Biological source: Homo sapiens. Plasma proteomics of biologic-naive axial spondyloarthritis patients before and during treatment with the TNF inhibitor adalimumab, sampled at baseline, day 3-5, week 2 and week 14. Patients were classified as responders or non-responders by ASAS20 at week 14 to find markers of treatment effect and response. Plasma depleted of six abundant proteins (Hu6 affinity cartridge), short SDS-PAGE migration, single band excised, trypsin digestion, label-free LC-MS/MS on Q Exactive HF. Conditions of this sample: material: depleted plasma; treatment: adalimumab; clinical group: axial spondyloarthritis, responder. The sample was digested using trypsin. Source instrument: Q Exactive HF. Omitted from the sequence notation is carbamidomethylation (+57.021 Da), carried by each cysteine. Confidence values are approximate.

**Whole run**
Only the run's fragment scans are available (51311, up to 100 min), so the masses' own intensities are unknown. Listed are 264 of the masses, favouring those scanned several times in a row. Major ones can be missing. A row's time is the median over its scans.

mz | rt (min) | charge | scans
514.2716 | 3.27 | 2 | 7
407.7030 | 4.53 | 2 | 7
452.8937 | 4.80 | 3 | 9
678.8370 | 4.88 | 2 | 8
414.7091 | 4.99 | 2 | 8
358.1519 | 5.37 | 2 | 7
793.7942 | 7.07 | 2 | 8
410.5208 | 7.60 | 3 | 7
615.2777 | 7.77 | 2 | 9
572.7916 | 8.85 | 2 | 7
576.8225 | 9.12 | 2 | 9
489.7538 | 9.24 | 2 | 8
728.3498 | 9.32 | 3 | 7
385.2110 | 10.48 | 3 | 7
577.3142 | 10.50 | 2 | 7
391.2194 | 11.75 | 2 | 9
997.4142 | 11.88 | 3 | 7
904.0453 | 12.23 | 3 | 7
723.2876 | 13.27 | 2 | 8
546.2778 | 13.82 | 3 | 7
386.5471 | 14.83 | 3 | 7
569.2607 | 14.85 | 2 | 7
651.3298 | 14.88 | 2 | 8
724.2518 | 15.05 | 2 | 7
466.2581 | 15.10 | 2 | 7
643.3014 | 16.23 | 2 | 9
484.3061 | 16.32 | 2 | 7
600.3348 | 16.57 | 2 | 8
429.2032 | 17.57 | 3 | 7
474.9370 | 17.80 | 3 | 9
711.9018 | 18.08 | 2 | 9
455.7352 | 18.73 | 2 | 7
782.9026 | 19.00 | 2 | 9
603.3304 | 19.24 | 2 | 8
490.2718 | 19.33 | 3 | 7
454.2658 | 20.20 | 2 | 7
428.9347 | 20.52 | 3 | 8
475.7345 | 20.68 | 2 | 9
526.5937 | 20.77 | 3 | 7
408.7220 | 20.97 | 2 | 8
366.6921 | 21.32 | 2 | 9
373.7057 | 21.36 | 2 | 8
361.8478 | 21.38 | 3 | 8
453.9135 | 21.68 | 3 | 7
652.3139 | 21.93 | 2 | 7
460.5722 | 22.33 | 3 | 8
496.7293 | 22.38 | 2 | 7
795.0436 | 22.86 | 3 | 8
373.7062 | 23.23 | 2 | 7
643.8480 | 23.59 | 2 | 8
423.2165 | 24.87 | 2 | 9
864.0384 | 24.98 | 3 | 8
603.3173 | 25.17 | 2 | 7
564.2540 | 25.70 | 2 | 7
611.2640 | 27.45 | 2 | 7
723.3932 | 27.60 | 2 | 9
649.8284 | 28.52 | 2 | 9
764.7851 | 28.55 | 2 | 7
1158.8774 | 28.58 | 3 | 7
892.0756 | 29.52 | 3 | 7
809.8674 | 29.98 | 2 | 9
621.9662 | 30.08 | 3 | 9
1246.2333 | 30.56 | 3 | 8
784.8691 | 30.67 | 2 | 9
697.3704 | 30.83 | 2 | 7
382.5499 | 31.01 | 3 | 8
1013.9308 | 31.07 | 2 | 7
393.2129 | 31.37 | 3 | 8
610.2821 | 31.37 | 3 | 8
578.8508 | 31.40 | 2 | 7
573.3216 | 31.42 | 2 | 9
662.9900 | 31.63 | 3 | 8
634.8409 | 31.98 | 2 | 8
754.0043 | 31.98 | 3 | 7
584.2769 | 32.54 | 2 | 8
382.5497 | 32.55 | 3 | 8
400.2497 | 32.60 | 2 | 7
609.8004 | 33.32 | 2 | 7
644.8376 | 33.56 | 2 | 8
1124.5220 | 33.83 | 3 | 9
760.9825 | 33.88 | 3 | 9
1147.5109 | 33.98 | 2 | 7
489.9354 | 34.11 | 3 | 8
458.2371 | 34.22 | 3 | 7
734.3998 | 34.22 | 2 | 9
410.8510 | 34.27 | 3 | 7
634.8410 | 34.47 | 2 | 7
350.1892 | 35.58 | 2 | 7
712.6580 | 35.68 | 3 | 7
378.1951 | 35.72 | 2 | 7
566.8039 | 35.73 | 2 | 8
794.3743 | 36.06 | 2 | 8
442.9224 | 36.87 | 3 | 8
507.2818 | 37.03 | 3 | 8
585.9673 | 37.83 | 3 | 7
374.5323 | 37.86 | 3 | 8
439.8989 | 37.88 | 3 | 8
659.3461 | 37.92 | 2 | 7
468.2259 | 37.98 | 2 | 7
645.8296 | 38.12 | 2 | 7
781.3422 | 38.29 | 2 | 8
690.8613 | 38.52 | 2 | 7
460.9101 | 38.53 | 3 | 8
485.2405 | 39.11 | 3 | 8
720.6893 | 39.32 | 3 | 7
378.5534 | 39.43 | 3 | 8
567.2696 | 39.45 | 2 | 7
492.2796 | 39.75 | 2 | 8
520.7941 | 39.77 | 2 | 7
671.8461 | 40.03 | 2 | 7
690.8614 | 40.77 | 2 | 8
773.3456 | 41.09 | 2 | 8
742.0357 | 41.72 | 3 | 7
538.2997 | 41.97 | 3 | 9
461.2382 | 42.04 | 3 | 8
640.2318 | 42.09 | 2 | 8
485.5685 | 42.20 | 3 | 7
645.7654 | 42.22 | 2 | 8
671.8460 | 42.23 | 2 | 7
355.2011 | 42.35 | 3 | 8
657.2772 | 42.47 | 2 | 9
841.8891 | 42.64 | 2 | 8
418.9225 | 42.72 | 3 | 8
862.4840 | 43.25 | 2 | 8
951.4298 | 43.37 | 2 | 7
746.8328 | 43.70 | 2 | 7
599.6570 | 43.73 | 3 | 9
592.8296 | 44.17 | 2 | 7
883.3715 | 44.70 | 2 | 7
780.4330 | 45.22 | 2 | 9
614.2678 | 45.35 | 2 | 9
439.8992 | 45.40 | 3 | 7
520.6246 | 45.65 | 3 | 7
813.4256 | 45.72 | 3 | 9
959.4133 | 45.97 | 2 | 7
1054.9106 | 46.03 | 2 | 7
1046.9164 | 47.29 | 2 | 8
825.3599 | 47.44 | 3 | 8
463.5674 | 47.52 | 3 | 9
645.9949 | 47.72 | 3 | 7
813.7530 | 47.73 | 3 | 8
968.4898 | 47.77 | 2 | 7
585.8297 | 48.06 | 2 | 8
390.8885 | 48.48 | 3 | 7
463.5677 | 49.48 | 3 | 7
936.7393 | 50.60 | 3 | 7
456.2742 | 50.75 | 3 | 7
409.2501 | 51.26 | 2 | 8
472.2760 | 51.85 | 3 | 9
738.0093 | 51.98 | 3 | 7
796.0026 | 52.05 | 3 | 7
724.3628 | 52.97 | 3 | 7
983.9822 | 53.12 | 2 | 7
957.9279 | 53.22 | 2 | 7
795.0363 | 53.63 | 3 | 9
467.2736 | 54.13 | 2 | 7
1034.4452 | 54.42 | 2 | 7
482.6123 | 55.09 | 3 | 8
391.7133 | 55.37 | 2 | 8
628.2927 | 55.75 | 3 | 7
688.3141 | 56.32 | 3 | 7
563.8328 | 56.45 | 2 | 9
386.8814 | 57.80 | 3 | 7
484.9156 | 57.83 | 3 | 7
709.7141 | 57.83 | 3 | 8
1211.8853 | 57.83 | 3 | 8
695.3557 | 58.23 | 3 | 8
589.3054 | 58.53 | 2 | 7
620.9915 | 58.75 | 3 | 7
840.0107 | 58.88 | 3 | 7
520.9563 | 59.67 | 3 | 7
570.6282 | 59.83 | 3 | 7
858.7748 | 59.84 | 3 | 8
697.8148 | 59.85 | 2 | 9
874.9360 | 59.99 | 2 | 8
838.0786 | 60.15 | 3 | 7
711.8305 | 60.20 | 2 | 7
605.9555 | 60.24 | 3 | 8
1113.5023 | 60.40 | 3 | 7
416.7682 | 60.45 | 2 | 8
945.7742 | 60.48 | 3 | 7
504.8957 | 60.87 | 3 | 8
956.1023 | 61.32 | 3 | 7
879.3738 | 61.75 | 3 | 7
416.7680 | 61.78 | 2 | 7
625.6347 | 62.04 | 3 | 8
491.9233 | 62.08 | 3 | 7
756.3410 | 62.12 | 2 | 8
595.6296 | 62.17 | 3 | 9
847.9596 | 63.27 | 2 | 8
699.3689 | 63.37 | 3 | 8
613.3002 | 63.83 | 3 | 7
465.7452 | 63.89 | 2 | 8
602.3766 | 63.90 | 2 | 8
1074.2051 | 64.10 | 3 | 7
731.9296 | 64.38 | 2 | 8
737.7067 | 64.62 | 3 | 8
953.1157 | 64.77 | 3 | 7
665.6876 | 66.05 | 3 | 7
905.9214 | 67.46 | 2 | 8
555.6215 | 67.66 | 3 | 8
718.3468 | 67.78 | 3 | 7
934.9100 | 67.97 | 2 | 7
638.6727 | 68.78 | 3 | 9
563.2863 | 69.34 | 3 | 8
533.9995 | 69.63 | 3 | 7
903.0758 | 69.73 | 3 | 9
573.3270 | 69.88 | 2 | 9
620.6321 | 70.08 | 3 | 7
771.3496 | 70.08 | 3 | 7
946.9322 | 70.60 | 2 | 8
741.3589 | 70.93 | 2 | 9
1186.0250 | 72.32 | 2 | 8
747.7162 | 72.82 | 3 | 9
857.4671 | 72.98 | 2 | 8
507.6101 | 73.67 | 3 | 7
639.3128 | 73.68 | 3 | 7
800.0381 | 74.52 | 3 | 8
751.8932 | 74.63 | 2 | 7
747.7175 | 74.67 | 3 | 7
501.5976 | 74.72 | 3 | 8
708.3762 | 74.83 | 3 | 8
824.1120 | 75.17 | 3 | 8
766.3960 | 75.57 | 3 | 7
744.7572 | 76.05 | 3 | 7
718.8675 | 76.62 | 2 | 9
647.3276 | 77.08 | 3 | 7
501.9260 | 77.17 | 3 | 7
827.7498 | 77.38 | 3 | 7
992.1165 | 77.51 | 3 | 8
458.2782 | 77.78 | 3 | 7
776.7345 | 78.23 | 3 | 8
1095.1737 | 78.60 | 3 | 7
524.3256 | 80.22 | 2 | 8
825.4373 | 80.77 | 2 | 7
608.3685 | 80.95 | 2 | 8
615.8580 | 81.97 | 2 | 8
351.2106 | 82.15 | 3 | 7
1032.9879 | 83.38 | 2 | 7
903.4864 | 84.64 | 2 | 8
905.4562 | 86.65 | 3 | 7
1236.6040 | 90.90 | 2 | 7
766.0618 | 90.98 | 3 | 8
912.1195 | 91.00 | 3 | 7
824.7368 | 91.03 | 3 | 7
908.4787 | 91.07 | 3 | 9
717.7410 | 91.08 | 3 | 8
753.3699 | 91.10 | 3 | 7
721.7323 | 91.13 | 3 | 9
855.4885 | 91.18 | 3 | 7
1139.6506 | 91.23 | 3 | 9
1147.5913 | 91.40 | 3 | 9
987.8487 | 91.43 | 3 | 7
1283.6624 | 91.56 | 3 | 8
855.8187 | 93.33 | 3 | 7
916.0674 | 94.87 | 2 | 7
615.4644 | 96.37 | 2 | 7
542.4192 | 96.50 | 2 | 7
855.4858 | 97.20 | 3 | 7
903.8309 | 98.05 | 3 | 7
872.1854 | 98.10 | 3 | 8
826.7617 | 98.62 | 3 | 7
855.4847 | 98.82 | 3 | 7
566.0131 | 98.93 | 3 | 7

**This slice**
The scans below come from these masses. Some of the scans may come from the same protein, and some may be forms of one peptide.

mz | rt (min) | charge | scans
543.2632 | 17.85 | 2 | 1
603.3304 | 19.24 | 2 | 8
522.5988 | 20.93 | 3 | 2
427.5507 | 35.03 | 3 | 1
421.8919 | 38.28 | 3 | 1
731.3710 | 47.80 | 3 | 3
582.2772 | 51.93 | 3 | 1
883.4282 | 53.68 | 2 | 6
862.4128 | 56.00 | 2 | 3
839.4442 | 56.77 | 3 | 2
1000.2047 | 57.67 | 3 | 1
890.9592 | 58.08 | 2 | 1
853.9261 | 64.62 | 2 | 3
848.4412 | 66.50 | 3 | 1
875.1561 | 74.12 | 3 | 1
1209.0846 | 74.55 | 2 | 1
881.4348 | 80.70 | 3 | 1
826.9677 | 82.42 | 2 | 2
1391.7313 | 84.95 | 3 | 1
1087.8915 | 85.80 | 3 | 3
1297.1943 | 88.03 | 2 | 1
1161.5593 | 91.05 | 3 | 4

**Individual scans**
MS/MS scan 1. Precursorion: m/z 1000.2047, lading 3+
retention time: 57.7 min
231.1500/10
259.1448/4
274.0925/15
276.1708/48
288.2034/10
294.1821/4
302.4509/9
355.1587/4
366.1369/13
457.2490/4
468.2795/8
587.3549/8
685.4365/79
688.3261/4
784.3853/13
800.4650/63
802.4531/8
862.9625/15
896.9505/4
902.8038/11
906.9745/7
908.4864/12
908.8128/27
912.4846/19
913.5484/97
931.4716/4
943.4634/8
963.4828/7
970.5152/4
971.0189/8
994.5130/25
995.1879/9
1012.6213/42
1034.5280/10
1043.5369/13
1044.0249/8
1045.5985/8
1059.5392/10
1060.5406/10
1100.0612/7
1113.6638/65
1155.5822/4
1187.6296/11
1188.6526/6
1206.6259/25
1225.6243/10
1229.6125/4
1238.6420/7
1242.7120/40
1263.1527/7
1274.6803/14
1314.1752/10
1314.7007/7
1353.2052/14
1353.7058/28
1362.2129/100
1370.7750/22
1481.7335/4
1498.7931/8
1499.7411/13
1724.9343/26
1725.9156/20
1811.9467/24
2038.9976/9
Likeliest peptide: FKPTLSQQQ(deam)KSPEQQETVLDGNLIIR
Chance of being right: 50%
Other contenders: FKPTLSQQ(deam)QKSPEQQETVLDGNLIIR [40%]; FKPTLSQ(deam)QQKSPEQQETVLDGNLIIR [5%]
Too few site-determining ions to place the modification firmly.
Protein: Inter-alpha-trypsin inhibitor heavy chain H4 (ITIH4, Q14624)
Labelled peaks, taking the likeliest candidate:
* 259.1448 = b2-NH3
* 276.1708 = b2
* 288.2034 = y2
* 294.1821 = b5^2
* 355.1587 = internal PEQ
* 457.2490 = b4-NH3
* 587.3549 = b5
* 685.4365 = y6
* 800.4650 = y7
* 802.4531 = b7
* 862.9625 = y15^2
* 912.4846 = b8-H2O
* 913.5484 = y8
* 943.4634 = b16^2
* 970.5152 = y17^2
* 971.0189 = y17^2 isotope
* 994.5130 = precursor-NH3^3
* 1012.6213 = y9
* 1034.5280 = b18-H2O^2
* 1043.5369 = b18^2
* 1059.5392 = b9
* 1060.5406 = b9 isotope
* 1100.0612 = b19^2
* 1113.6638 = y10
* 1187.6296 = b10
* 1206.6259 = y21^2
* 1242.7120 = y11
* 1263.1527 = y22^2
* 1274.6803 = b11
* 1353.2052 = y24-H2O^2
* 1353.7058 = b12-H2O
* 1362.2129 = y24^2
* 1370.7750 = y12
* 1498.7931 = y13
* 1724.9343 = y15
* 1811.9467 = y16

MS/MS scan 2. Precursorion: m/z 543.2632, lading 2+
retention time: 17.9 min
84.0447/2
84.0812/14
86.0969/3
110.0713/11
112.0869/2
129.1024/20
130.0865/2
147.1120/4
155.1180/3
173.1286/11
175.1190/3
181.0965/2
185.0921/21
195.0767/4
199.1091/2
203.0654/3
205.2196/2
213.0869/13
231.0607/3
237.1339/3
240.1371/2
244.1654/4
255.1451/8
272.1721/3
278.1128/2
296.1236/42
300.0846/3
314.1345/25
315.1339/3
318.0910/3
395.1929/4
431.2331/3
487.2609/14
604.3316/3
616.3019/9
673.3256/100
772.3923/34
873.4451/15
Likeliest peptide: DPTVGETNPR
Chance of being right: 99%
Protein: Inter-alpha-trypsin inhibitor heavy chain H4 (ITIH4, Q14624)
Labelled peaks:
* 84.0447 = imm(E-H2O)
* 112.0869 = imm(R-NH3)
* 175.1190 = y1
* 181.0965 = internal PT-H2O
* 185.0921 = a2
* 195.0767 = b2-H2O
* 199.1091 = internal PT
* 213.0869 = b2
* 255.1451 = y2-NH3
* 272.1721 = y2
* 296.1236 = b3-H2O
* 314.1345 = b3
* 395.1929 = b4-H2O
* 487.2609 = y4
* 616.3019 = y5
* 673.3256 = y6
* 772.3923 = y7
* 873.4451 = y8

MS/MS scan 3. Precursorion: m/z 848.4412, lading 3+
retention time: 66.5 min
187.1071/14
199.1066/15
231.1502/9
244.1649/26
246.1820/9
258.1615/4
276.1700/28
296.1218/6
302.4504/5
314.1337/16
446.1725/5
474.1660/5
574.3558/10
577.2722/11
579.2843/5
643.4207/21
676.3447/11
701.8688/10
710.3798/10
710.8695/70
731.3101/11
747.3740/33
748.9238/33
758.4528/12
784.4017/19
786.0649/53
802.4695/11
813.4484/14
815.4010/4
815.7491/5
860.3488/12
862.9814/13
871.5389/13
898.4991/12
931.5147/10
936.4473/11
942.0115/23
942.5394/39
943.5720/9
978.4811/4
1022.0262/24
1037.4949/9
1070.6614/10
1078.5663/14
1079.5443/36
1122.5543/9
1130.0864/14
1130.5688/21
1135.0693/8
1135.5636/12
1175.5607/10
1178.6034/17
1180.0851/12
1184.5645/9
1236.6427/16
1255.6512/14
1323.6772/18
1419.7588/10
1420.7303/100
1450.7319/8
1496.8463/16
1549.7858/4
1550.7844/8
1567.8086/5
Likeliest peptide: no peptide assigned

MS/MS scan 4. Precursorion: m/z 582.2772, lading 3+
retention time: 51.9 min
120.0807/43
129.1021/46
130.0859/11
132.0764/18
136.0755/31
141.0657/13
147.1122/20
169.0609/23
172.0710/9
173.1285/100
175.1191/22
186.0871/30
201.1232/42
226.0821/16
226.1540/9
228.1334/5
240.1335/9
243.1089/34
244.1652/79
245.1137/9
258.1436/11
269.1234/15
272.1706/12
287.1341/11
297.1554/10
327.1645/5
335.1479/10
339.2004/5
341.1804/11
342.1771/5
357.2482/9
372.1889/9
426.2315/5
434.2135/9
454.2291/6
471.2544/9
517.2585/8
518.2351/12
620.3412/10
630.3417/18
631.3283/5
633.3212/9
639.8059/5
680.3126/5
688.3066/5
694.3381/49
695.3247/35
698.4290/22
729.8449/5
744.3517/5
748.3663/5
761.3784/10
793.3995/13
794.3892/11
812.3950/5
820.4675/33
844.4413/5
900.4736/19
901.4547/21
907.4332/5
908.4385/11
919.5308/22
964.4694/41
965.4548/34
Likeliest peptide: ANTVQEATFQM(ox)ELPK, carrying a sodium ion in place of a proton (+21.982 Da) at an undetermined site
Chance of being right: 90%
Protein: Inter-alpha-trypsin inhibitor heavy chain H4 (ITIH4, Q14624)
Labelled peaks:
* 120.0807 = imm(F)
* 129.1021 = y1-H2O
* 130.0859 = y1-NH3
* 147.1122 = y1
* 169.0609 = b2-NH3
* 186.0871 = b2
* 226.1540 = y2-H2O
* 244.1652 = y2
* 269.1234 = b3-H2O
* 287.1341 = b3
* 357.2482 = y3
* 372.1889 = y6-H2O^2
* 633.3212 = y5
* 680.3126 = y11^2
* 729.8449 = y12^2
* 744.3517 = y6-NH3
* 761.3784 = y6
* 908.4385 = y7

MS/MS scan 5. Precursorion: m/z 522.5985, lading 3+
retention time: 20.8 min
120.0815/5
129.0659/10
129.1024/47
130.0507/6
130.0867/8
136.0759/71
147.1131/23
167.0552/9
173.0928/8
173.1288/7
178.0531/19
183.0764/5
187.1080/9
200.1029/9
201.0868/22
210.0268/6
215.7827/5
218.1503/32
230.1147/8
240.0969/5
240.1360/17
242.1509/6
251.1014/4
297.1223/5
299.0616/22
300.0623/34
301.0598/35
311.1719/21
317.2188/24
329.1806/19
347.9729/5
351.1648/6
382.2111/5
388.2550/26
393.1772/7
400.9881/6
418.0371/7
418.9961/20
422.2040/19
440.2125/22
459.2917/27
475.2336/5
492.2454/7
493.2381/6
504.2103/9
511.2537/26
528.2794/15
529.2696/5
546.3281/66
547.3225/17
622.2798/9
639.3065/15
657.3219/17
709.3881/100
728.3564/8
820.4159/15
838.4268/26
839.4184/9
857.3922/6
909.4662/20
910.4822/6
Likeliest peptide: EKAEAQAQ(deam)YSAAVAK
Chance of being right: 99%
Protein: Inter-alpha-trypsin inhibitor heavy chain H4 (ITIH4, Q14624)
Labelled peaks:
* 129.1024 = y1-H2O
* 130.0867 = y1-NH3
* 136.0759 = imm(Y)
* 147.1131 = y1
* 173.0928 = internal AE-CO
* 183.0764 = internal AE-H2O
* 200.1029 = internal AQ
* 201.0868 = internal AE
* 218.1503 = y2
* 230.1147 = internal SAA
* 240.1360 = b2-H2O
* 242.1509 = internal AAV
* 251.1014 = internal YS
* 311.1719 = b3-H2O
* 317.2188 = y3
* 329.1806 = b3
* 388.2550 = y4
* 393.1772 = internal YSAA
* 440.2125 = b4-H2O
* 459.2917 = y5
* 511.2537 = b5-H2O
* 529.2696 = b5
* 546.3281 = y6
* 639.3065 = b6-H2O
* 657.3219 = b6
* 709.3881 = y7
* 728.3564 = b7
* 820.4159 = y8-H2O
* 838.4268 = y8
* 857.3922 = b8
* 909.4662 = y9

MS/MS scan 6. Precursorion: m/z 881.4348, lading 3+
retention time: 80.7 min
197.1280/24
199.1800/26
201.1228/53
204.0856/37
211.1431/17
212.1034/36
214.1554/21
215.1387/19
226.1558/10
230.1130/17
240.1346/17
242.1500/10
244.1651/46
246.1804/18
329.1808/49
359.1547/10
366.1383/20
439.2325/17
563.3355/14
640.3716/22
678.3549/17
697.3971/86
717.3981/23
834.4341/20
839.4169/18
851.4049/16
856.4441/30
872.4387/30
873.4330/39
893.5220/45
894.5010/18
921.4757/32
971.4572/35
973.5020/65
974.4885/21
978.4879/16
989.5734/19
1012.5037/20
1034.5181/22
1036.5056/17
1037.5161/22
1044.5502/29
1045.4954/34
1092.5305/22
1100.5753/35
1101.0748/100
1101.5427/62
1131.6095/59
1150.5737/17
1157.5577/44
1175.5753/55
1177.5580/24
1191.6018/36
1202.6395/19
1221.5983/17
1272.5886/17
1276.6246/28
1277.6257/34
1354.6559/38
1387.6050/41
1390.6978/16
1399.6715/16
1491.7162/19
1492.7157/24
Likeliest peptide: SIQIENGYFVHYFAPEGLTTMPK
Chance of being right: 90%
Protein: Inter-alpha-trypsin inhibitor heavy chain H4 (ITIH4, Q14624)
Labelled peaks:
* 201.1228 = b2
* 226.1558 = y2-H2O
* 230.1130 = y4-NH3^2
* 244.1651 = y2
* 329.1808 = b3
* 973.5020 = y9
* 1036.5056 = y18^2
* 1044.5502 = y10
* 1157.5577 = y20^2
* 1191.6018 = y11
* 1221.5983 = y21^2
* 1354.6559 = y12
* 1491.7162 = y13
* 1492.7157 = y13 isotope

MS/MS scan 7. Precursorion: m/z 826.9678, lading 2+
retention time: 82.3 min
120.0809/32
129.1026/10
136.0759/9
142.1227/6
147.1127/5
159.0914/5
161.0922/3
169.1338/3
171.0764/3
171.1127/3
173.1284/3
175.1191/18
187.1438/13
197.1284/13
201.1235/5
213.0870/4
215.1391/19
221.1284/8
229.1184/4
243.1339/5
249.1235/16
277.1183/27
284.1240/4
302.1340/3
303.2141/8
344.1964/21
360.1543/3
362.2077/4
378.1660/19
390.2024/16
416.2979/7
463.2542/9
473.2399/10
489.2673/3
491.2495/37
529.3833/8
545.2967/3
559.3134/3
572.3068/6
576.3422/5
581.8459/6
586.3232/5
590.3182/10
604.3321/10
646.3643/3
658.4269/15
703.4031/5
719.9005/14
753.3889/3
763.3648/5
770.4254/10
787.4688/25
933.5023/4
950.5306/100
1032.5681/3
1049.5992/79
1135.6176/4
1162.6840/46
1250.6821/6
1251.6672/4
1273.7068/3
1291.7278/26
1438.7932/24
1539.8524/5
Likeliest peptide: ITFELVYEELLKR
Chance of being right: 99%
Protein: Inter-alpha-trypsin inhibitor heavy chain H4 (ITIH4, Q14624)
Labelled peaks:
* 120.0809 = imm(F)
* 136.0759 = imm(Y)
* 175.1191 = y1
* 187.1438 = a2
* 197.1284 = b2-H2O
* 215.1391 = b2
* 221.1284 = internal TF-CO
* 243.1339 = internal EL
* 249.1235 = internal TF
* 277.1183 = internal FE
* 303.2141 = y2
* 344.1964 = b3-H2O
* 360.1543 = internal TFE-H2O
* 362.2077 = b3
* 378.1660 = internal TFE
* 390.2024 = internal FEL
* 416.2979 = y3
* 463.2542 = a4
* 473.2399 = b4-H2O
* 489.2673 = internal FELV
* 491.2495 = b4
* 529.3833 = y4
* 576.3422 = a5
* 581.8459 = y9^2
* 586.3232 = b5-H2O
* 604.3321 = b5
* 646.3643 = y10^2
* 658.4269 = y5
* 703.4031 = b6
* 719.9005 = y11^2
* 770.4254 = y12^2
* 787.4688 = y6
* 933.5023 = y7-NH3
* 950.5306 = y7
* 1032.5681 = y8-NH3
* 1049.5992 = y8
* 1162.6840 = y9
* 1273.7068 = y10-H2O
* 1291.7278 = y10
* 1438.7932 = y11
* 1539.8524 = y12

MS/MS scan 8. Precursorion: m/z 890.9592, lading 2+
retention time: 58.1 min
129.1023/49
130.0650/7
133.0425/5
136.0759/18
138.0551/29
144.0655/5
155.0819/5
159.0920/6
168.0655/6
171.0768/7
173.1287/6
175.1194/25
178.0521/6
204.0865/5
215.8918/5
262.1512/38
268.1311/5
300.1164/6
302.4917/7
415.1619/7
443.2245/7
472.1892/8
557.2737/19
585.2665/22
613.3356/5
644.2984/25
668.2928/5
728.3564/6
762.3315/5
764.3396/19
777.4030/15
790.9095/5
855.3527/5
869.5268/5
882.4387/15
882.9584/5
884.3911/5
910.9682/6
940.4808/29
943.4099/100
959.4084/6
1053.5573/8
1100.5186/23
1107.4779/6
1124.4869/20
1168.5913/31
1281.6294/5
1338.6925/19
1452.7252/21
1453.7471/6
Likeliest peptide: AEKNGIDIYSLTVDSR
Chance of being right: 99%
Protein: Inter-alpha-trypsin inhibitor heavy chain H4 (ITIH4, Q14624)
Labelled peaks:
* 136.0759 = imm(Y)
* 175.1194 = y1
* 262.1512 = y2
* 443.2245 = b4
* 613.3356 = b6
* 728.3564 = b7
* 777.4030 = y7
* 790.9095 = y14^2
* 882.4387 = precursor-NH3^2
* 940.4808 = y8
* 1053.5573 = y9
* 1168.5913 = y10
* 1338.6925 = y12
* 1452.7252 = y13

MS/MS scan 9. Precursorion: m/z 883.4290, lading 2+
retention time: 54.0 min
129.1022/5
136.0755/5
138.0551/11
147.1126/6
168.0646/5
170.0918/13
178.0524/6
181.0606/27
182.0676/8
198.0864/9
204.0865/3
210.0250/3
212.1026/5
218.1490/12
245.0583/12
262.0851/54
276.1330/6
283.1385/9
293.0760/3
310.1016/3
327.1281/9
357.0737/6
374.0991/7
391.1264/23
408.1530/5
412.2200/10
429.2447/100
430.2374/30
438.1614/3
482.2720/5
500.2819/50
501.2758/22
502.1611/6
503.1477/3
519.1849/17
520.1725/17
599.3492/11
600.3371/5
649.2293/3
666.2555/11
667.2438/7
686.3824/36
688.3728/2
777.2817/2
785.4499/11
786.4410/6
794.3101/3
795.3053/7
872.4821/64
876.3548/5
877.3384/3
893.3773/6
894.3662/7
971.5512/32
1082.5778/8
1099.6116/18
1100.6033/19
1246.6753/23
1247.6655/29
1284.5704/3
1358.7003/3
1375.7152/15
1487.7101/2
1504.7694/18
Likeliest peptide: NM(ox)EQ(deam)FQVSVSVAPNAK
Chance of being right: 50%
Other contenders: NM(ox)EQFQ(deam)VSVSVAPNAK [45%]
Too few site-determining ions to place the modification firmly.
Protein: Inter-alpha-trypsin inhibitor heavy chain H4 (ITIH4, Q14624)
Labelled peaks, taking the likeliest candidate:
* 129.1022 = y1-H2O
* 147.1126 = y1
* 198.0864 = b2-CH4SO
* 212.1026 = internal PN
* 218.1490 = y2
* 245.0583 = b2-NH3
* 262.0851 = b2
* 276.1330 = internal FQ
* 283.1385 = internal APN
* 327.1281 = b3-CH4SO
* 374.0991 = b3-NH3
* 391.1264 = b3
* 412.2200 = y4-NH3
* 429.2447 = y4
* 500.2819 = y5
* 502.1611 = b4-H2O
* 503.1477 = b4-NH3
* 520.1725 = b4
* 599.3492 = y6
* 649.2293 = b5-H2O
* 667.2438 = b5
* 686.3824 = y7
* 777.2817 = b6-H2O
* 785.4499 = y8
* 795.3053 = b6
* 872.4821 = y9
* 876.3548 = b7-H2O
* 877.3384 = b7-NH3
* 894.3662 = b7
* 971.5512 = y10
* 1082.5778 = y11-NH3
* 1099.6116 = y11
* 1246.6753 = y12
* 1358.7003 = y13-NH3
* 1375.7152 = y13
* 1504.7694 = y14

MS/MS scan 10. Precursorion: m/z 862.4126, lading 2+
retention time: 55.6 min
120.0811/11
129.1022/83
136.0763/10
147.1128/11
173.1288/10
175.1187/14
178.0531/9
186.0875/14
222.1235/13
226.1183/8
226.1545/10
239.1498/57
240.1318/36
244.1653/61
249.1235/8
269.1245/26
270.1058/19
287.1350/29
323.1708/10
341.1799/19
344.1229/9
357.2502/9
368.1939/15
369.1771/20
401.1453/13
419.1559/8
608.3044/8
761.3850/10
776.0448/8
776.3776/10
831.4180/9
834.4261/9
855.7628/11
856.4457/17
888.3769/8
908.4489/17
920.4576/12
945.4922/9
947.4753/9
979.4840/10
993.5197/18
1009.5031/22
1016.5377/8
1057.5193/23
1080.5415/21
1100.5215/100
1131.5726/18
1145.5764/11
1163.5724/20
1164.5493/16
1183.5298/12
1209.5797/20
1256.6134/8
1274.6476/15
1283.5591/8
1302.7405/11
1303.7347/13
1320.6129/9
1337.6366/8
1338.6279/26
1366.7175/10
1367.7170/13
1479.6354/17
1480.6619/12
Against scan 4, the neutral mass is about 21.00 Da lighter. Recurring here: scan 4's b2, b3, y1, y2, y3, y6 and y7.
Likeliest peptide: ANTVQ(deam)EATFQM(ox)ELPK
Chance of being right: 98%
Protein: Inter-alpha-trypsin inhibitor heavy chain H4 (ITIH4, Q14624)
Labelled peaks:
* 120.0811 = imm(F)
* 129.1022 = y1-H2O
* 147.1128 = y1
* 186.0875 = b2
* 226.1545 = y2-H2O
* 244.1653 = y2
* 269.1245 = b3-H2O
* 270.1058 = b3-NH3
* 287.1350 = b3
* 357.2502 = y3
* 368.1939 = b4-H2O
* 369.1771 = b4-NH3
* 761.3850 = y6
* 908.4489 = y7
* 1009.5031 = y8
* 1016.5377 = y9-CH4SO
* 1080.5415 = y9
* 1145.5764 = y10-CH4SO
* 1209.5797 = y10
* 1320.6129 = y11-H2O
* 1338.6279 = y11
* 1480.6619 = b13

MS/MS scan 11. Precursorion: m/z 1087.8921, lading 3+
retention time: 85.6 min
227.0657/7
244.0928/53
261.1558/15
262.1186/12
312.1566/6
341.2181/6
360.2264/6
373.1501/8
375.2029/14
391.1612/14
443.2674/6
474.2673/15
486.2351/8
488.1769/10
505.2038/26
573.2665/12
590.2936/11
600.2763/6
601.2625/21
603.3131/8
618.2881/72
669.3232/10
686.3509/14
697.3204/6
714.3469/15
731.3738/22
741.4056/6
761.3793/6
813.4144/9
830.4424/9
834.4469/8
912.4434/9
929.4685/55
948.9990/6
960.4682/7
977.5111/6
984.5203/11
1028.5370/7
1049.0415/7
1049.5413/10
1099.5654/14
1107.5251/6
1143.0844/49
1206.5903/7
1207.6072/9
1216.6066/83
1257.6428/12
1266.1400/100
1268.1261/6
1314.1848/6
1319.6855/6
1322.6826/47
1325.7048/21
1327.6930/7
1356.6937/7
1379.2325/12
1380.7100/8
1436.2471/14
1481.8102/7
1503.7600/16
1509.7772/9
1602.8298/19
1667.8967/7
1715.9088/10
Likeliest peptide: DQFNLIVFSTEATQWRPSLVPASAENVNK
Chance of being right: 99%
Protein: Inter-alpha-trypsin inhibitor heavy chain H4 (ITIH4, Q14624)
Labelled peaks:
* 227.0657 = b2-NH3
* 244.0928 = b2
* 261.1558 = y2
* 262.1186 = internal FN
* 341.2181 = internal NLI
* 360.2264 = y3
* 373.1501 = b3-H2O
* 375.2029 = internal FNL
* 391.1612 = b3
* 474.2673 = y4
* 488.1769 = b4-NH3
* 505.2038 = b4
* 590.2936 = a5
* 600.2763 = b5-H2O
* 601.2625 = b5-NH3
* 603.3131 = y5
* 618.2881 = b5
* 714.3469 = b6-NH3
* 731.3738 = b6
* 741.4056 = y14^2
* 761.3793 = y7
* 813.4144 = b7-NH3
* 830.4424 = b7
* 834.4469 = y15^2
* 912.4434 = y9-NH3
* 929.4685 = y9
* 948.9990 = y17^2
* 977.5111 = b8
* 984.5203 = y18^2
* 1028.5370 = y10
* 1049.0415 = y19^2
* 1049.5413 = y28^3
* 1099.5654 = y20^2
* 1143.0844 = y21^2
* 1207.6072 = y22-H2O^2
* 1216.6066 = y22^2
* 1257.6428 = y23-NH3^2
* 1266.1400 = y23^2
* 1314.1848 = y24-NH3^2
* 1322.6826 = y24^2
* 1325.7048 = y13
* 1379.2325 = y25^2
* 1436.2471 = y26^2
* 1481.8102 = y14
* 1509.7772 = y27^2
* 1667.8967 = y15

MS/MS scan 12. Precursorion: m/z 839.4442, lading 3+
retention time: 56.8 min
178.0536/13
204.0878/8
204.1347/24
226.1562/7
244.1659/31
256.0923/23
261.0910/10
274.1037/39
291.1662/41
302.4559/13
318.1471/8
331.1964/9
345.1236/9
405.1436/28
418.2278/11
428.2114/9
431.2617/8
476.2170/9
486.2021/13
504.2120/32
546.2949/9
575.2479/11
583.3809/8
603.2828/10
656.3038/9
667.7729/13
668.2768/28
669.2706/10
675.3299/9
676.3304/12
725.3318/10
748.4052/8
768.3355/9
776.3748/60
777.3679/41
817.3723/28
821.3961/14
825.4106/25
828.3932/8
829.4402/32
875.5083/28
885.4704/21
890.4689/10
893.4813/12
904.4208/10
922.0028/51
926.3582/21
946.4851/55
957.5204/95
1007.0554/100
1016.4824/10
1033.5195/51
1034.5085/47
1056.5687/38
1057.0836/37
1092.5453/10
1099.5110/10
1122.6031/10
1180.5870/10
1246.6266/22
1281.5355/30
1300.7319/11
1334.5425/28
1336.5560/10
Likeliest peptide: GSEMVVAGKLQ(deam)DRGPDVLTATVSGK
Chance of being right: 80%
Other contenders: anything else [20%]
Protein: Inter-alpha-trypsin inhibitor heavy chain H4 (ITIH4, Q14624), if the peptide is right
Labelled peaks:
* 204.1347 = y2
* 256.0923 = b3-H2O
* 261.0910 = internal EM
* 274.1037 = b3
* 291.1662 = y3
* 405.1436 = b4
* 476.2170 = a5
* 486.2021 = b5-H2O
* 504.2120 = b5
* 603.2828 = b6
* 656.3038 = b7-H2O
* 748.4052 = y22^3
* 821.3961 = b16^2
* 829.4402 = y16^2
* 875.5083 = y9
* 893.4813 = y17^2
* 922.0028 = y18^2
* 957.5204 = y19^2
* 1007.0554 = y20^2
* 1056.5687 = y21^2
* 1300.7319 = y13

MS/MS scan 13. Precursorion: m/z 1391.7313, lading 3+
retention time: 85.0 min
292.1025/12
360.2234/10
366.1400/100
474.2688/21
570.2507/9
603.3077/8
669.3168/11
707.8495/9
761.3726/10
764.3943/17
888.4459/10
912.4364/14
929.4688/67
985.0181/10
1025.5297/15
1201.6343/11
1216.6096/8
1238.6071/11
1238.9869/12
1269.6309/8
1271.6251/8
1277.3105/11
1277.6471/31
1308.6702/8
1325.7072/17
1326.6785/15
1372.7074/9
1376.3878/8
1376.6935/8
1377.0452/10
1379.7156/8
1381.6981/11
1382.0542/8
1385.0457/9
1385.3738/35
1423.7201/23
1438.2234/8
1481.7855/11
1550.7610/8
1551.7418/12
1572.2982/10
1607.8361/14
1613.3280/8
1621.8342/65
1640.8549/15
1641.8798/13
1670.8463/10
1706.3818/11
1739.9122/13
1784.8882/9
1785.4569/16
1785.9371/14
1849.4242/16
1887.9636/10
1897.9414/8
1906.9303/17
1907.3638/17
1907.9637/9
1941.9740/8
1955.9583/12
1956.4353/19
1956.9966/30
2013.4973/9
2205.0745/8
Likeliest peptide: ILDDLSPRDQFNLIVFSTEATQWRPSLVPASAENVNK as its M+2 isotope
Chance of being right: 90%
Protein: Inter-alpha-trypsin inhibitor heavy chain H4 (ITIH4, Q14624)
Labelled peaks:
* 360.2234 = y3
* 474.2688 = y4
* 570.2507 = internal PASAEN
* 603.3077 = y5
* 707.8495 = b12^2
* 761.3726 = y7
* 764.3943 = b13^2
* 912.4364 = y9-NH3
* 929.4688 = y9
* 1025.5297 = b9
* 1216.6096 = y22^2
* 1277.3105 = y34^3
* 1277.6471 = y34^3 isotope
* 1308.6702 = y13-NH3
* 1325.7072 = y13
* 1385.0457 = precursor-H2O^3
* 1385.3738 = precursor-NH3^3
* 1423.7201 = b24^2
* 1481.7855 = y14
* 1572.2982 = b27^2
* 1613.3280 = b28-NH3^2
* 1621.8342 = b28^2
* 1640.8549 = b14
* 1739.9122 = b15
* 1849.4242 = b33^2
* 1897.9414 = b34-NH3^2
* 1906.9303 = y34-NH3^2
* 1956.9966 = b17-NH3

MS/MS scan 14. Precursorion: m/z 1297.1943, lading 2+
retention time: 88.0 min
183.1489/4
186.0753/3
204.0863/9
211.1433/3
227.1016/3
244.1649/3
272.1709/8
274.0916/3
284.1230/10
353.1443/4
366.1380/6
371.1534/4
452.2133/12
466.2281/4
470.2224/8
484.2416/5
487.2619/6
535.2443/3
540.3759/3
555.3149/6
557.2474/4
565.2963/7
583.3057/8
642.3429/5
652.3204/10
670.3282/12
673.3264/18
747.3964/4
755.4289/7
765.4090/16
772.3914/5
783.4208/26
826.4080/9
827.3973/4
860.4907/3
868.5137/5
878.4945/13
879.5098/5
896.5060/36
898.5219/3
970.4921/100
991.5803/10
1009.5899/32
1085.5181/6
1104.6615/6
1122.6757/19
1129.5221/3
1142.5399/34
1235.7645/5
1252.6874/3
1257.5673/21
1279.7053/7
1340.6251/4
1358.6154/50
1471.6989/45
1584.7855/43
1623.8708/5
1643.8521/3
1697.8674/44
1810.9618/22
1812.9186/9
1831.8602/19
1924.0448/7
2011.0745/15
Relative to scan 2, this peptide measures about 1507.86 Da heavier. Recurring here: that scan's y2, y4, y6 and y7.
Likeliest peptide: LPEGSVSLIILLTDGDPTVGETNPR
Chance of being right: 99%
Protein: Inter-alpha-trypsin inhibitor heavy chain H4 (ITIH4, Q14624)
Labelled peaks:
* 183.1489 = a2
* 211.1433 = b2
* 227.1016 = internal PE
* 272.1709 = y2
* 284.1230 = internal PEG
* 371.1534 = internal PEGS
* 466.2281 = b5-H2O
* 470.2224 = internal PEGSV
* 484.2416 = b5
* 487.2619 = y4
* 555.3149 = a6
* 565.2963 = b6-H2O
* 583.3057 = b6
* 652.3204 = b7-H2O
* 673.3264 = y6
* 755.4289 = a8
* 765.4090 = b8-H2O
* 772.3914 = y7
* 783.4208 = b8
* 868.5137 = a9
* 878.4945 = b9-H2O
* 896.5060 = b9
* 970.4921 = y9
* 991.5803 = b10-H2O
* 1009.5899 = b10
* 1085.5181 = y10
* 1104.6615 = b11-H2O
* 1122.6757 = b11
* 1142.5399 = y11
* 1235.7645 = b12
* 1257.5673 = y12
* 1358.6154 = y13
* 1471.6989 = y14
* 1584.7855 = y15
* 1623.8708 = b16
* 1697.8674 = y16
* 1810.9618 = y17
* 1924.0448 = y18
* 2011.0745 = y19

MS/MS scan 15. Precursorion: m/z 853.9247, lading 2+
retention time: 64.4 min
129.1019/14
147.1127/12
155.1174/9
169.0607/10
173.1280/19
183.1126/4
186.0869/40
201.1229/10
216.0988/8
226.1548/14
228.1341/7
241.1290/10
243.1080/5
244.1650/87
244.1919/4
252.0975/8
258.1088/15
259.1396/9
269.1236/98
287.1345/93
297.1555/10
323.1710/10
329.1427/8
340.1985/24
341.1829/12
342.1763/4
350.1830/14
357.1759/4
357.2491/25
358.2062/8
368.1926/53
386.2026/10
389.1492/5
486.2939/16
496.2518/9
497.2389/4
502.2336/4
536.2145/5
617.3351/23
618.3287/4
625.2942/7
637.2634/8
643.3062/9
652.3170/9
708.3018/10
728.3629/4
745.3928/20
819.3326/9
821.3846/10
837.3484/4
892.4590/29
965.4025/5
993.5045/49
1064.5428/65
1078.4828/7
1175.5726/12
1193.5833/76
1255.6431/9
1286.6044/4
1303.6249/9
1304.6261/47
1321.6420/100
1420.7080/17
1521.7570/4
Relative to scan 10, the neutral mass is about 16.98 Da lighter. Recurring here: that scan's b2, b3, y1, y2 and y3. Moved by the same mass: that scan's y11 to 1321.6420.
Likeliest peptide: ANTVQEATFQMELPK
Chance of being right: 99%
Protein: Inter-alpha-trypsin inhibitor heavy chain H4 (ITIH4, Q14624)
Labelled peaks:
* 129.1019 = y1-H2O
* 147.1127 = y1
* 169.0607 = b2-NH3
* 173.1280 = internal TV-CO
* 183.1126 = internal TV-H2O
* 186.0869 = b2
* 201.1229 = internal TV
* 216.0988 = internal NT
* 226.1548 = y2-H2O
* 228.1341 = internal VQ
* 244.1650 = y2
* 258.1088 = internal QE
* 259.1396 = a3
* 269.1236 = b3-H2O
* 287.1345 = b3
* 329.1427 = internal QEA
* 357.1759 = internal VQE
* 357.2491 = y3
* 358.2062 = a4
* 368.1926 = b4-H2O
* 386.2026 = b4
* 389.1492 = internal QME
* 486.2939 = y4
* 496.2518 = b5-H2O
* 497.2389 = b5-NH3
* 502.2336 = internal QMEL
* 536.2145 = internal FQME
* 617.3351 = y5
* 625.2942 = b6-H2O
* 643.3062 = b6
* 652.3170 = y11-H2O^2
* 728.3629 = y6-NH3
* 745.3928 = y6
* 892.4590 = y7
* 993.5045 = y8
* 1064.5428 = y9
* 1175.5726 = y10-H2O
* 1193.5833 = y10
* 1303.6249 = y11-H2O
* 1304.6261 = y11-NH3
* 1321.6420 = y11
* 1420.7080 = y12
* 1521.7570 = y13

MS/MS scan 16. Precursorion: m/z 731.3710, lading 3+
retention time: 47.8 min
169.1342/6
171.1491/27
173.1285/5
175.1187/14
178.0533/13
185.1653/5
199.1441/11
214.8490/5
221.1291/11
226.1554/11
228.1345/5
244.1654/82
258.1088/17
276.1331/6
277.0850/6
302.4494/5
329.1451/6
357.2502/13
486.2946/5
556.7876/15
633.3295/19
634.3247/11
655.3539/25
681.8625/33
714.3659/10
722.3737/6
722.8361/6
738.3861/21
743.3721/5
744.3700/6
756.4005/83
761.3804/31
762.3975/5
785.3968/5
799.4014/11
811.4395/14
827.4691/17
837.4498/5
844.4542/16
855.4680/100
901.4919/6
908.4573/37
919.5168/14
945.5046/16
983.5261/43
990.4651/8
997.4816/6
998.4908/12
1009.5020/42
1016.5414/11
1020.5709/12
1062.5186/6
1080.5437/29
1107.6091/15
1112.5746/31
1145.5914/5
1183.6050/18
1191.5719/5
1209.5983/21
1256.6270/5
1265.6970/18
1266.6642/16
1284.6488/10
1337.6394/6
Against scan 10, the neutral mass is about 468.28 Da heavier. Shared peaks include scan 10's y2, y3, y6, y7, y8, y9 and y10.
Likeliest peptide: VVNRAN(deam)TVQEATFQM(ox)ELPK
Chance of being right: 60%
Other contenders: VVN(deam)RANTVQEATFQM(ox)ELPK [35%]
Too few site-determining ions to place the modification firmly.
Protein: Inter-alpha-trypsin inhibitor heavy chain H4 (ITIH4, Q14624)
Labelled peaks, taking the likeliest candidate:
* 171.1491 = a2
* 199.1441 = b2
* 226.1554 = y2-H2O
* 228.1345 = internal VQ
* 244.1654 = y2
* 258.1088 = internal QE
* 276.1331 = internal FQ
* 277.0850 = internal M(ox)E
* 329.1451 = internal QEA
* 357.2502 = y3
* 486.2946 = y4
* 556.7876 = b10^2
* 633.3295 = y5
* 634.3247 = b12-NH3^2
* 655.3539 = b6
* 738.3861 = b7-H2O
* 743.3721 = y6-H2O
* 744.3700 = y6-NH3
* 756.4005 = b7
* 761.3804 = y6
* 827.4691 = a8
* 837.4498 = b8-H2O
* 844.4542 = y7-CH4SO
* 855.4680 = b8
* 908.4573 = y7
* 945.5046 = y8-CH4SO
* 983.5261 = b9
* 997.4816 = y17^2
* 1009.5020 = y8
* 1016.5414 = y9-CH4SO
* 1062.5186 = y9-H2O
* 1080.5437 = y9
* 1112.5746 = b10
* 1183.6050 = b11
* 1191.5719 = y10-H2O
* 1209.5983 = y10
* 1284.6488 = b12
* 1337.6394 = y11

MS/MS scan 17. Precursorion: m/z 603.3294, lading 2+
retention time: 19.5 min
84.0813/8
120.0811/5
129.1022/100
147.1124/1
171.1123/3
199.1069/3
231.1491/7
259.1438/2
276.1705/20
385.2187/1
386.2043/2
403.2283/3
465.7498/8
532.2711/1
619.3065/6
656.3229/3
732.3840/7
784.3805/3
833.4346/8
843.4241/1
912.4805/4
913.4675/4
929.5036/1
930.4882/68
Likeliest peptide: FKPTLSQ(deam)QQK
Chance of being right: 98%
Protein: Inter-alpha-trypsin inhibitor heavy chain H4 (ITIH4, Q14624)
Labelled peaks:
* 84.0813 = imm(K-NH3)
* 120.0811 = imm(F)
* 129.1022 = y1-H2O
* 147.1124 = y1
* 171.1123 = internal PT-CO
* 199.1069 = internal PT
* 259.1438 = b2-NH3
* 276.1705 = b2
* 385.2187 = y3-H2O
* 386.2043 = y3-NH3
* 403.2283 = y3
* 465.7498 = y8^2
* 532.2711 = y4
* 619.3065 = y5
* 656.3229 = internal PTLSQ(deam)Q
* 732.3840 = y6
* 833.4346 = y7
* 912.4805 = y8-H2O
* 913.4675 = b8-H2O
* 930.4882 = y8

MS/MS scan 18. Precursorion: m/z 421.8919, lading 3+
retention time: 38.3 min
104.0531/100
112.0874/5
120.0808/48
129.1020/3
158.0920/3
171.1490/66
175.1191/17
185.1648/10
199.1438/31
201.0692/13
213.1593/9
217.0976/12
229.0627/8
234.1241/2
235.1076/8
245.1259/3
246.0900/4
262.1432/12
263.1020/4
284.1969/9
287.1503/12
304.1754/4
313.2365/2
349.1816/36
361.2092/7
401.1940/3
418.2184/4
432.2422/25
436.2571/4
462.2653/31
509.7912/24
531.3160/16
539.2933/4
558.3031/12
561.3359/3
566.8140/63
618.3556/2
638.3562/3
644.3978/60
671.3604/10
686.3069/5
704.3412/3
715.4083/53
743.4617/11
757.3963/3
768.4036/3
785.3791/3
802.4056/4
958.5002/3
Likeliest peptide: MNFRPGVLSSR
Chance of being right: 99%
Protein: Inter-alpha-trypsin inhibitor heavy chain H4 (ITIH4, Q14624)
Labelled peaks:
* 104.0531 = imm(M)
* 112.0874 = imm(R-NH3)
* 120.0808 = imm(F)
* 158.0920 = y1-NH3
* 175.1191 = y1
* 185.1648 = internal VL-CO
* 213.1593 = internal VL
* 229.0627 = b2-NH3
* 245.1259 = y2-NH3
* 246.0900 = b2
* 304.1754 = internal FR
* 349.1816 = y3
* 418.2184 = internal NFR
* 436.2571 = y8^2
* 462.2653 = y4
* 509.7912 = y9^2
* 558.3031 = y10-NH3^2
* 561.3359 = y5
* 566.8140 = y10^2
* 618.3556 = y6
* 686.3069 = b6-NH3
* 715.4083 = y7
* 785.3791 = b7-NH3
* 802.4056 = b7

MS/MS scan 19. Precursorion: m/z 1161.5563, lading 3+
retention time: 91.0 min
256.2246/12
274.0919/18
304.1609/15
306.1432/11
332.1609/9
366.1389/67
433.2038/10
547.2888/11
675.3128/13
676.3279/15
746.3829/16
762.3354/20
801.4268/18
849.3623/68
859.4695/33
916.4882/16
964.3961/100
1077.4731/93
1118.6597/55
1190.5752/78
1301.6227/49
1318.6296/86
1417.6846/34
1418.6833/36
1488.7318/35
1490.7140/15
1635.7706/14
Likeliest peptide: SFAAGIQALGGTNIN(deam)DAMLM(ox)AVQLLDSSNQEER as its M+1 isotope
Chance of being right: 40%
Other contenders: SFAAGIQALGGTN(deam)INDAMLM(ox)AVQLLDSSNQEER as its M+1 isotope [40%]; SFAAGIQALGGTN(deam)IN(deam)DAMLM(ox)AVQLLDSSNQEER [10%]
The 1 Da shift has two readings: isotope or deamidation.
Protein: Inter-alpha-trypsin inhibitor heavy chain H4 (ITIH4, Q14624)
Labelled peaks, taking the likeliest candidate:
* 304.1609 = y2
* 306.1432 = b3
* 332.1609 = internal LM(ox)A
* 433.2038 = y3
* 547.2888 = b6
* 675.3128 = y5
* 746.3829 = b8
* 762.3354 = y6
* 849.3623 = y7
* 859.4695 = b9
* 916.4882 = b10
* 964.3961 = y8
* 1077.4731 = y9
* 1190.5752 = y10
* 1301.6227 = y11-NH3
* 1318.6296 = y11
* 1417.6846 = y12
* 1418.6833 = y12 isotope
* 1488.7318 = y13
* 1635.7706 = y14

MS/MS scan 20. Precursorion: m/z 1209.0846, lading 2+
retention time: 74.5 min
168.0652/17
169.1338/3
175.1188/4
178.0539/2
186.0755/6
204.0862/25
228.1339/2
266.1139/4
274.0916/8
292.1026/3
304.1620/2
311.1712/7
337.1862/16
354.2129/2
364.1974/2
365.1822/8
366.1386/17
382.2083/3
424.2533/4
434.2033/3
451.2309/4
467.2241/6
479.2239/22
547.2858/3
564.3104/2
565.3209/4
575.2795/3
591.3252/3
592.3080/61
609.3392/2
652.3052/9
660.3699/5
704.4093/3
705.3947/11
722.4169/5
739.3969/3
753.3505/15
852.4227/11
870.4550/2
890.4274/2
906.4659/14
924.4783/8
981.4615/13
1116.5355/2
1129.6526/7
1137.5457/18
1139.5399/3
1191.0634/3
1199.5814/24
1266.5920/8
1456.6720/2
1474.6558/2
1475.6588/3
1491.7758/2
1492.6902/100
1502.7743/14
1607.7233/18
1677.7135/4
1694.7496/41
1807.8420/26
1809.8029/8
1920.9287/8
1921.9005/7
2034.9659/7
Likeliest peptide: QGPVNLLSDPEQ(deam)GVEVTGQYER as its M+1 isotope
Chance of being right: 90%
Protein: Inter-alpha-trypsin inhibitor heavy chain H4 (ITIH4, Q14624)
Labelled peaks:
* 175.1188 = y1
* 228.1339 = internal NL
* 266.1139 = b3-NH3
* 304.1620 = y2
* 311.1712 = internal PVN
* 354.2129 = a4
* 364.1974 = b4-H2O
* 365.1822 = b4-NH3
* 382.2083 = b4
* 424.2533 = internal PVNL
* 467.2241 = y3
* 479.2239 = b5-NH3
* 591.3252 = b6-H2O
* 592.3080 = b6-NH3
* 609.3392 = b6
* 652.3052 = y5
* 704.4093 = b7-H2O
* 705.3947 = b7-NH3
* 722.4169 = b7
* 753.3505 = y6
* 852.4227 = y7
* 906.4659 = b9-H2O
* 924.4783 = b9
* 981.4615 = y8
* 1137.5457 = y10
* 1199.5814 = precursor-H2O^2
* 1266.5920 = y11
* 1475.6588 = y13-NH3
* 1492.6902 = y13
* 1607.7233 = y14
* 1677.7135 = y15-NH3
* 1694.7496 = y15
* 1807.8420 = y16
* 1920.9287 = y17
* 2034.9659 = y18

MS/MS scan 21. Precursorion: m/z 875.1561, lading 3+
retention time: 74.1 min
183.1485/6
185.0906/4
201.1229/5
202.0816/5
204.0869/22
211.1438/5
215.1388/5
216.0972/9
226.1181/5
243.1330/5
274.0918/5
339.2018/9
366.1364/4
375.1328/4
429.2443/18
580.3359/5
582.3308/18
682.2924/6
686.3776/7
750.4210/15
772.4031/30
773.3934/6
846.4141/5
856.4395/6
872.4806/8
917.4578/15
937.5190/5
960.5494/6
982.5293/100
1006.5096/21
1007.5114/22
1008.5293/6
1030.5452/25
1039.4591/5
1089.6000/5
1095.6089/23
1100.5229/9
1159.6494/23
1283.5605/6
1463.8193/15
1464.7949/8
Likeliest peptide: SRAPAVPAPIQ(deam)APSAILPLPGQSVER
Chance of being right: 40%
Other contenders: anything else [60%]
Protein: a variant or close relative of Inter-alpha-trypsin inhibitor heavy chain H4 (ITIH4, Q14624), if the peptide is right
Labelled peaks:
* 183.1485 = internal PI-CO
* 185.0906 = internal PS
* 211.1438 = internal PI
* 215.1388 = internal IQ(deam)-CO
* 216.0972 = internal QS
* 243.1330 = internal IQ(deam)
* 339.2018 = internal APAV
* 582.3308 = b6
* 750.4210 = b8
* 772.4031 = y7
* 937.5190 = y18^2
* 960.5494 = b10
* 982.5293 = y9
* 1089.6000 = b11
* 1095.6089 = y10
* 1463.8193 = y14

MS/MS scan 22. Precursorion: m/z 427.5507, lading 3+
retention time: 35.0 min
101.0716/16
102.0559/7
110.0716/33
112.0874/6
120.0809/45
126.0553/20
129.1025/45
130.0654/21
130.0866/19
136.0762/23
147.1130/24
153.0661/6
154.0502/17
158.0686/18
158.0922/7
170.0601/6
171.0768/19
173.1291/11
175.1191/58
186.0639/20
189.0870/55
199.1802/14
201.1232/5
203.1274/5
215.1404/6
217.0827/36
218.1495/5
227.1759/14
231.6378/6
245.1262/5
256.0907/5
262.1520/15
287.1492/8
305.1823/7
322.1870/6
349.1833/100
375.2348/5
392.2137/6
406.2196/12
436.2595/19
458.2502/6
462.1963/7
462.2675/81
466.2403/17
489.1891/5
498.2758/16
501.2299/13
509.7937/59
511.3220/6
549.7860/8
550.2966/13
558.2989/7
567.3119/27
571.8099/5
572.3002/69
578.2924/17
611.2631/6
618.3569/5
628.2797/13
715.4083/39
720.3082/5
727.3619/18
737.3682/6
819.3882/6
Relative to scan 18, this peptide measures about 16.98 Da heavier. The peaks in common include scan 18's y1, y3, y4, y6, y7, y8^2 and y9^2. Moved by the same mass: scan 18's b7 to 819.3882.
Likeliest peptide: M(ox)N(deam)FRPGVLSSR
Chance of being right: 99%
Protein: Inter-alpha-trypsin inhibitor heavy chain H4 (ITIH4, Q14624)
Labelled peaks:
* 112.0874 = imm(R-NH3)
* 120.0809 = imm(F)
* 158.0922 = y1-NH3
* 173.1291 = internal LS-CO
* 175.1191 = y1
* 201.1232 = internal LS
* 231.6378 = y4^2
* 245.1262 = y2-NH3
* 262.1520 = y2
* 349.1833 = y3
* 406.2196 = precursor-CH4SO^3
* 436.2595 = y8^2
* 458.2502 = internal FRPG
* 462.2675 = y4
* 509.7937 = y9^2
* 558.2989 = y10-H2O^2
* 567.3119 = y10^2
* 618.3569 = y6
* 715.4083 = y7
* 720.3082 = b6
* 819.3882 = b7

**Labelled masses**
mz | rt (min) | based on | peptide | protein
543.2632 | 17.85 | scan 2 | DPTVGETNPR | ITIH4
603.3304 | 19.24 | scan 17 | FKPTLSQ(deam)QQK | ITIH4
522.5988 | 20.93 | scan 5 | EKAEAQAQ(deam)YSAAVAK | ITIH4
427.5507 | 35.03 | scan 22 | M(ox)N(deam)FRPGVLSSR | ITIH4
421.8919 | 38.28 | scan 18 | MNFRPGVLSSR | ITIH4
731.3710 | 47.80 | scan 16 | VVNRAN(deam)TVQEATFQM(ox)ELPK (site uncertain) | ITIH4
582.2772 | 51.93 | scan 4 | ANTVQEATFQM(ox)ELPK and a sodium ion in place of a proton (+21.982 Da), position not fixed by the fragments | ITIH4
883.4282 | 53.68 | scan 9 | NM(ox)EQ(deam)FQVSVSVAPNAK (site uncertain) | ITIH4
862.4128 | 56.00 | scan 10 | ANTVQ(deam)EATFQM(ox)ELPK | ITIH4
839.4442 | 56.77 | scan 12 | GSEMVVAGKLQ(deam)DRGPDVLTATVSGK (uncertain) | ITIH4, if the peptide is right
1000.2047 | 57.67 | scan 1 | FKPTLSQQQ(deam)KSPEQQETVLDGNLIIR (site uncertain) | ITIH4
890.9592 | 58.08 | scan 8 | AEKNGIDIYSLTVDSR | ITIH4
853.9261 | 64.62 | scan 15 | ANTVQEATFQMELPK | ITIH4
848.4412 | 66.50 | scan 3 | unknown | -
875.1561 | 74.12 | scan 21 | SRAPAVPAPIQ(deam)APSAILPLPGQSVER (only a guess) | a variant or close relative of ITIH4, if the peptide is right
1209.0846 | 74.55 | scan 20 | QGPVNLLSDPEQ(deam)GVEVTGQYER as its M+1 isotope | ITIH4
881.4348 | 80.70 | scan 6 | SIQIENGYFVHYFAPEGLTTMPK | ITIH4
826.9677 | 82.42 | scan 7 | ITFELVYEELLKR | ITIH4
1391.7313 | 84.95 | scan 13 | ILDDLSPRDQFNLIVFSTEATQWRPSLVPASAENVNK as its M+2 isotope | ITIH4
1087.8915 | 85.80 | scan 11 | DQFNLIVFSTEATQWRPSLVPASAENVNK | ITIH4
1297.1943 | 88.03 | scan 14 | LPEGSVSLIILLTDGDPTVGETNPR | ITIH4
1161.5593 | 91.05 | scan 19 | SFAAGIQALGGTNIN(deam)DAMLM(ox)AVQLLDSSNQEER as its M+1 isotope (uncertain) | ITIH4

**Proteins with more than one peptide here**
- Scans 1, 2, 4, 5, 6, 7, 8, 9, 10, 11, 13, 14, 15, 16, 17, 18, 19, 20 and 22: 16 peptides of Inter-alpha-trypsin inhibitor heavy chain H4 (ITIH4, Q14624). These scans cover residues 28-43, 57-75, 97-111, 124-152, 215-240, 251-273, 300-336, 339-396, 658-668 and 754-775 of its 930 residues. Scans 12 and 21 may belong here too.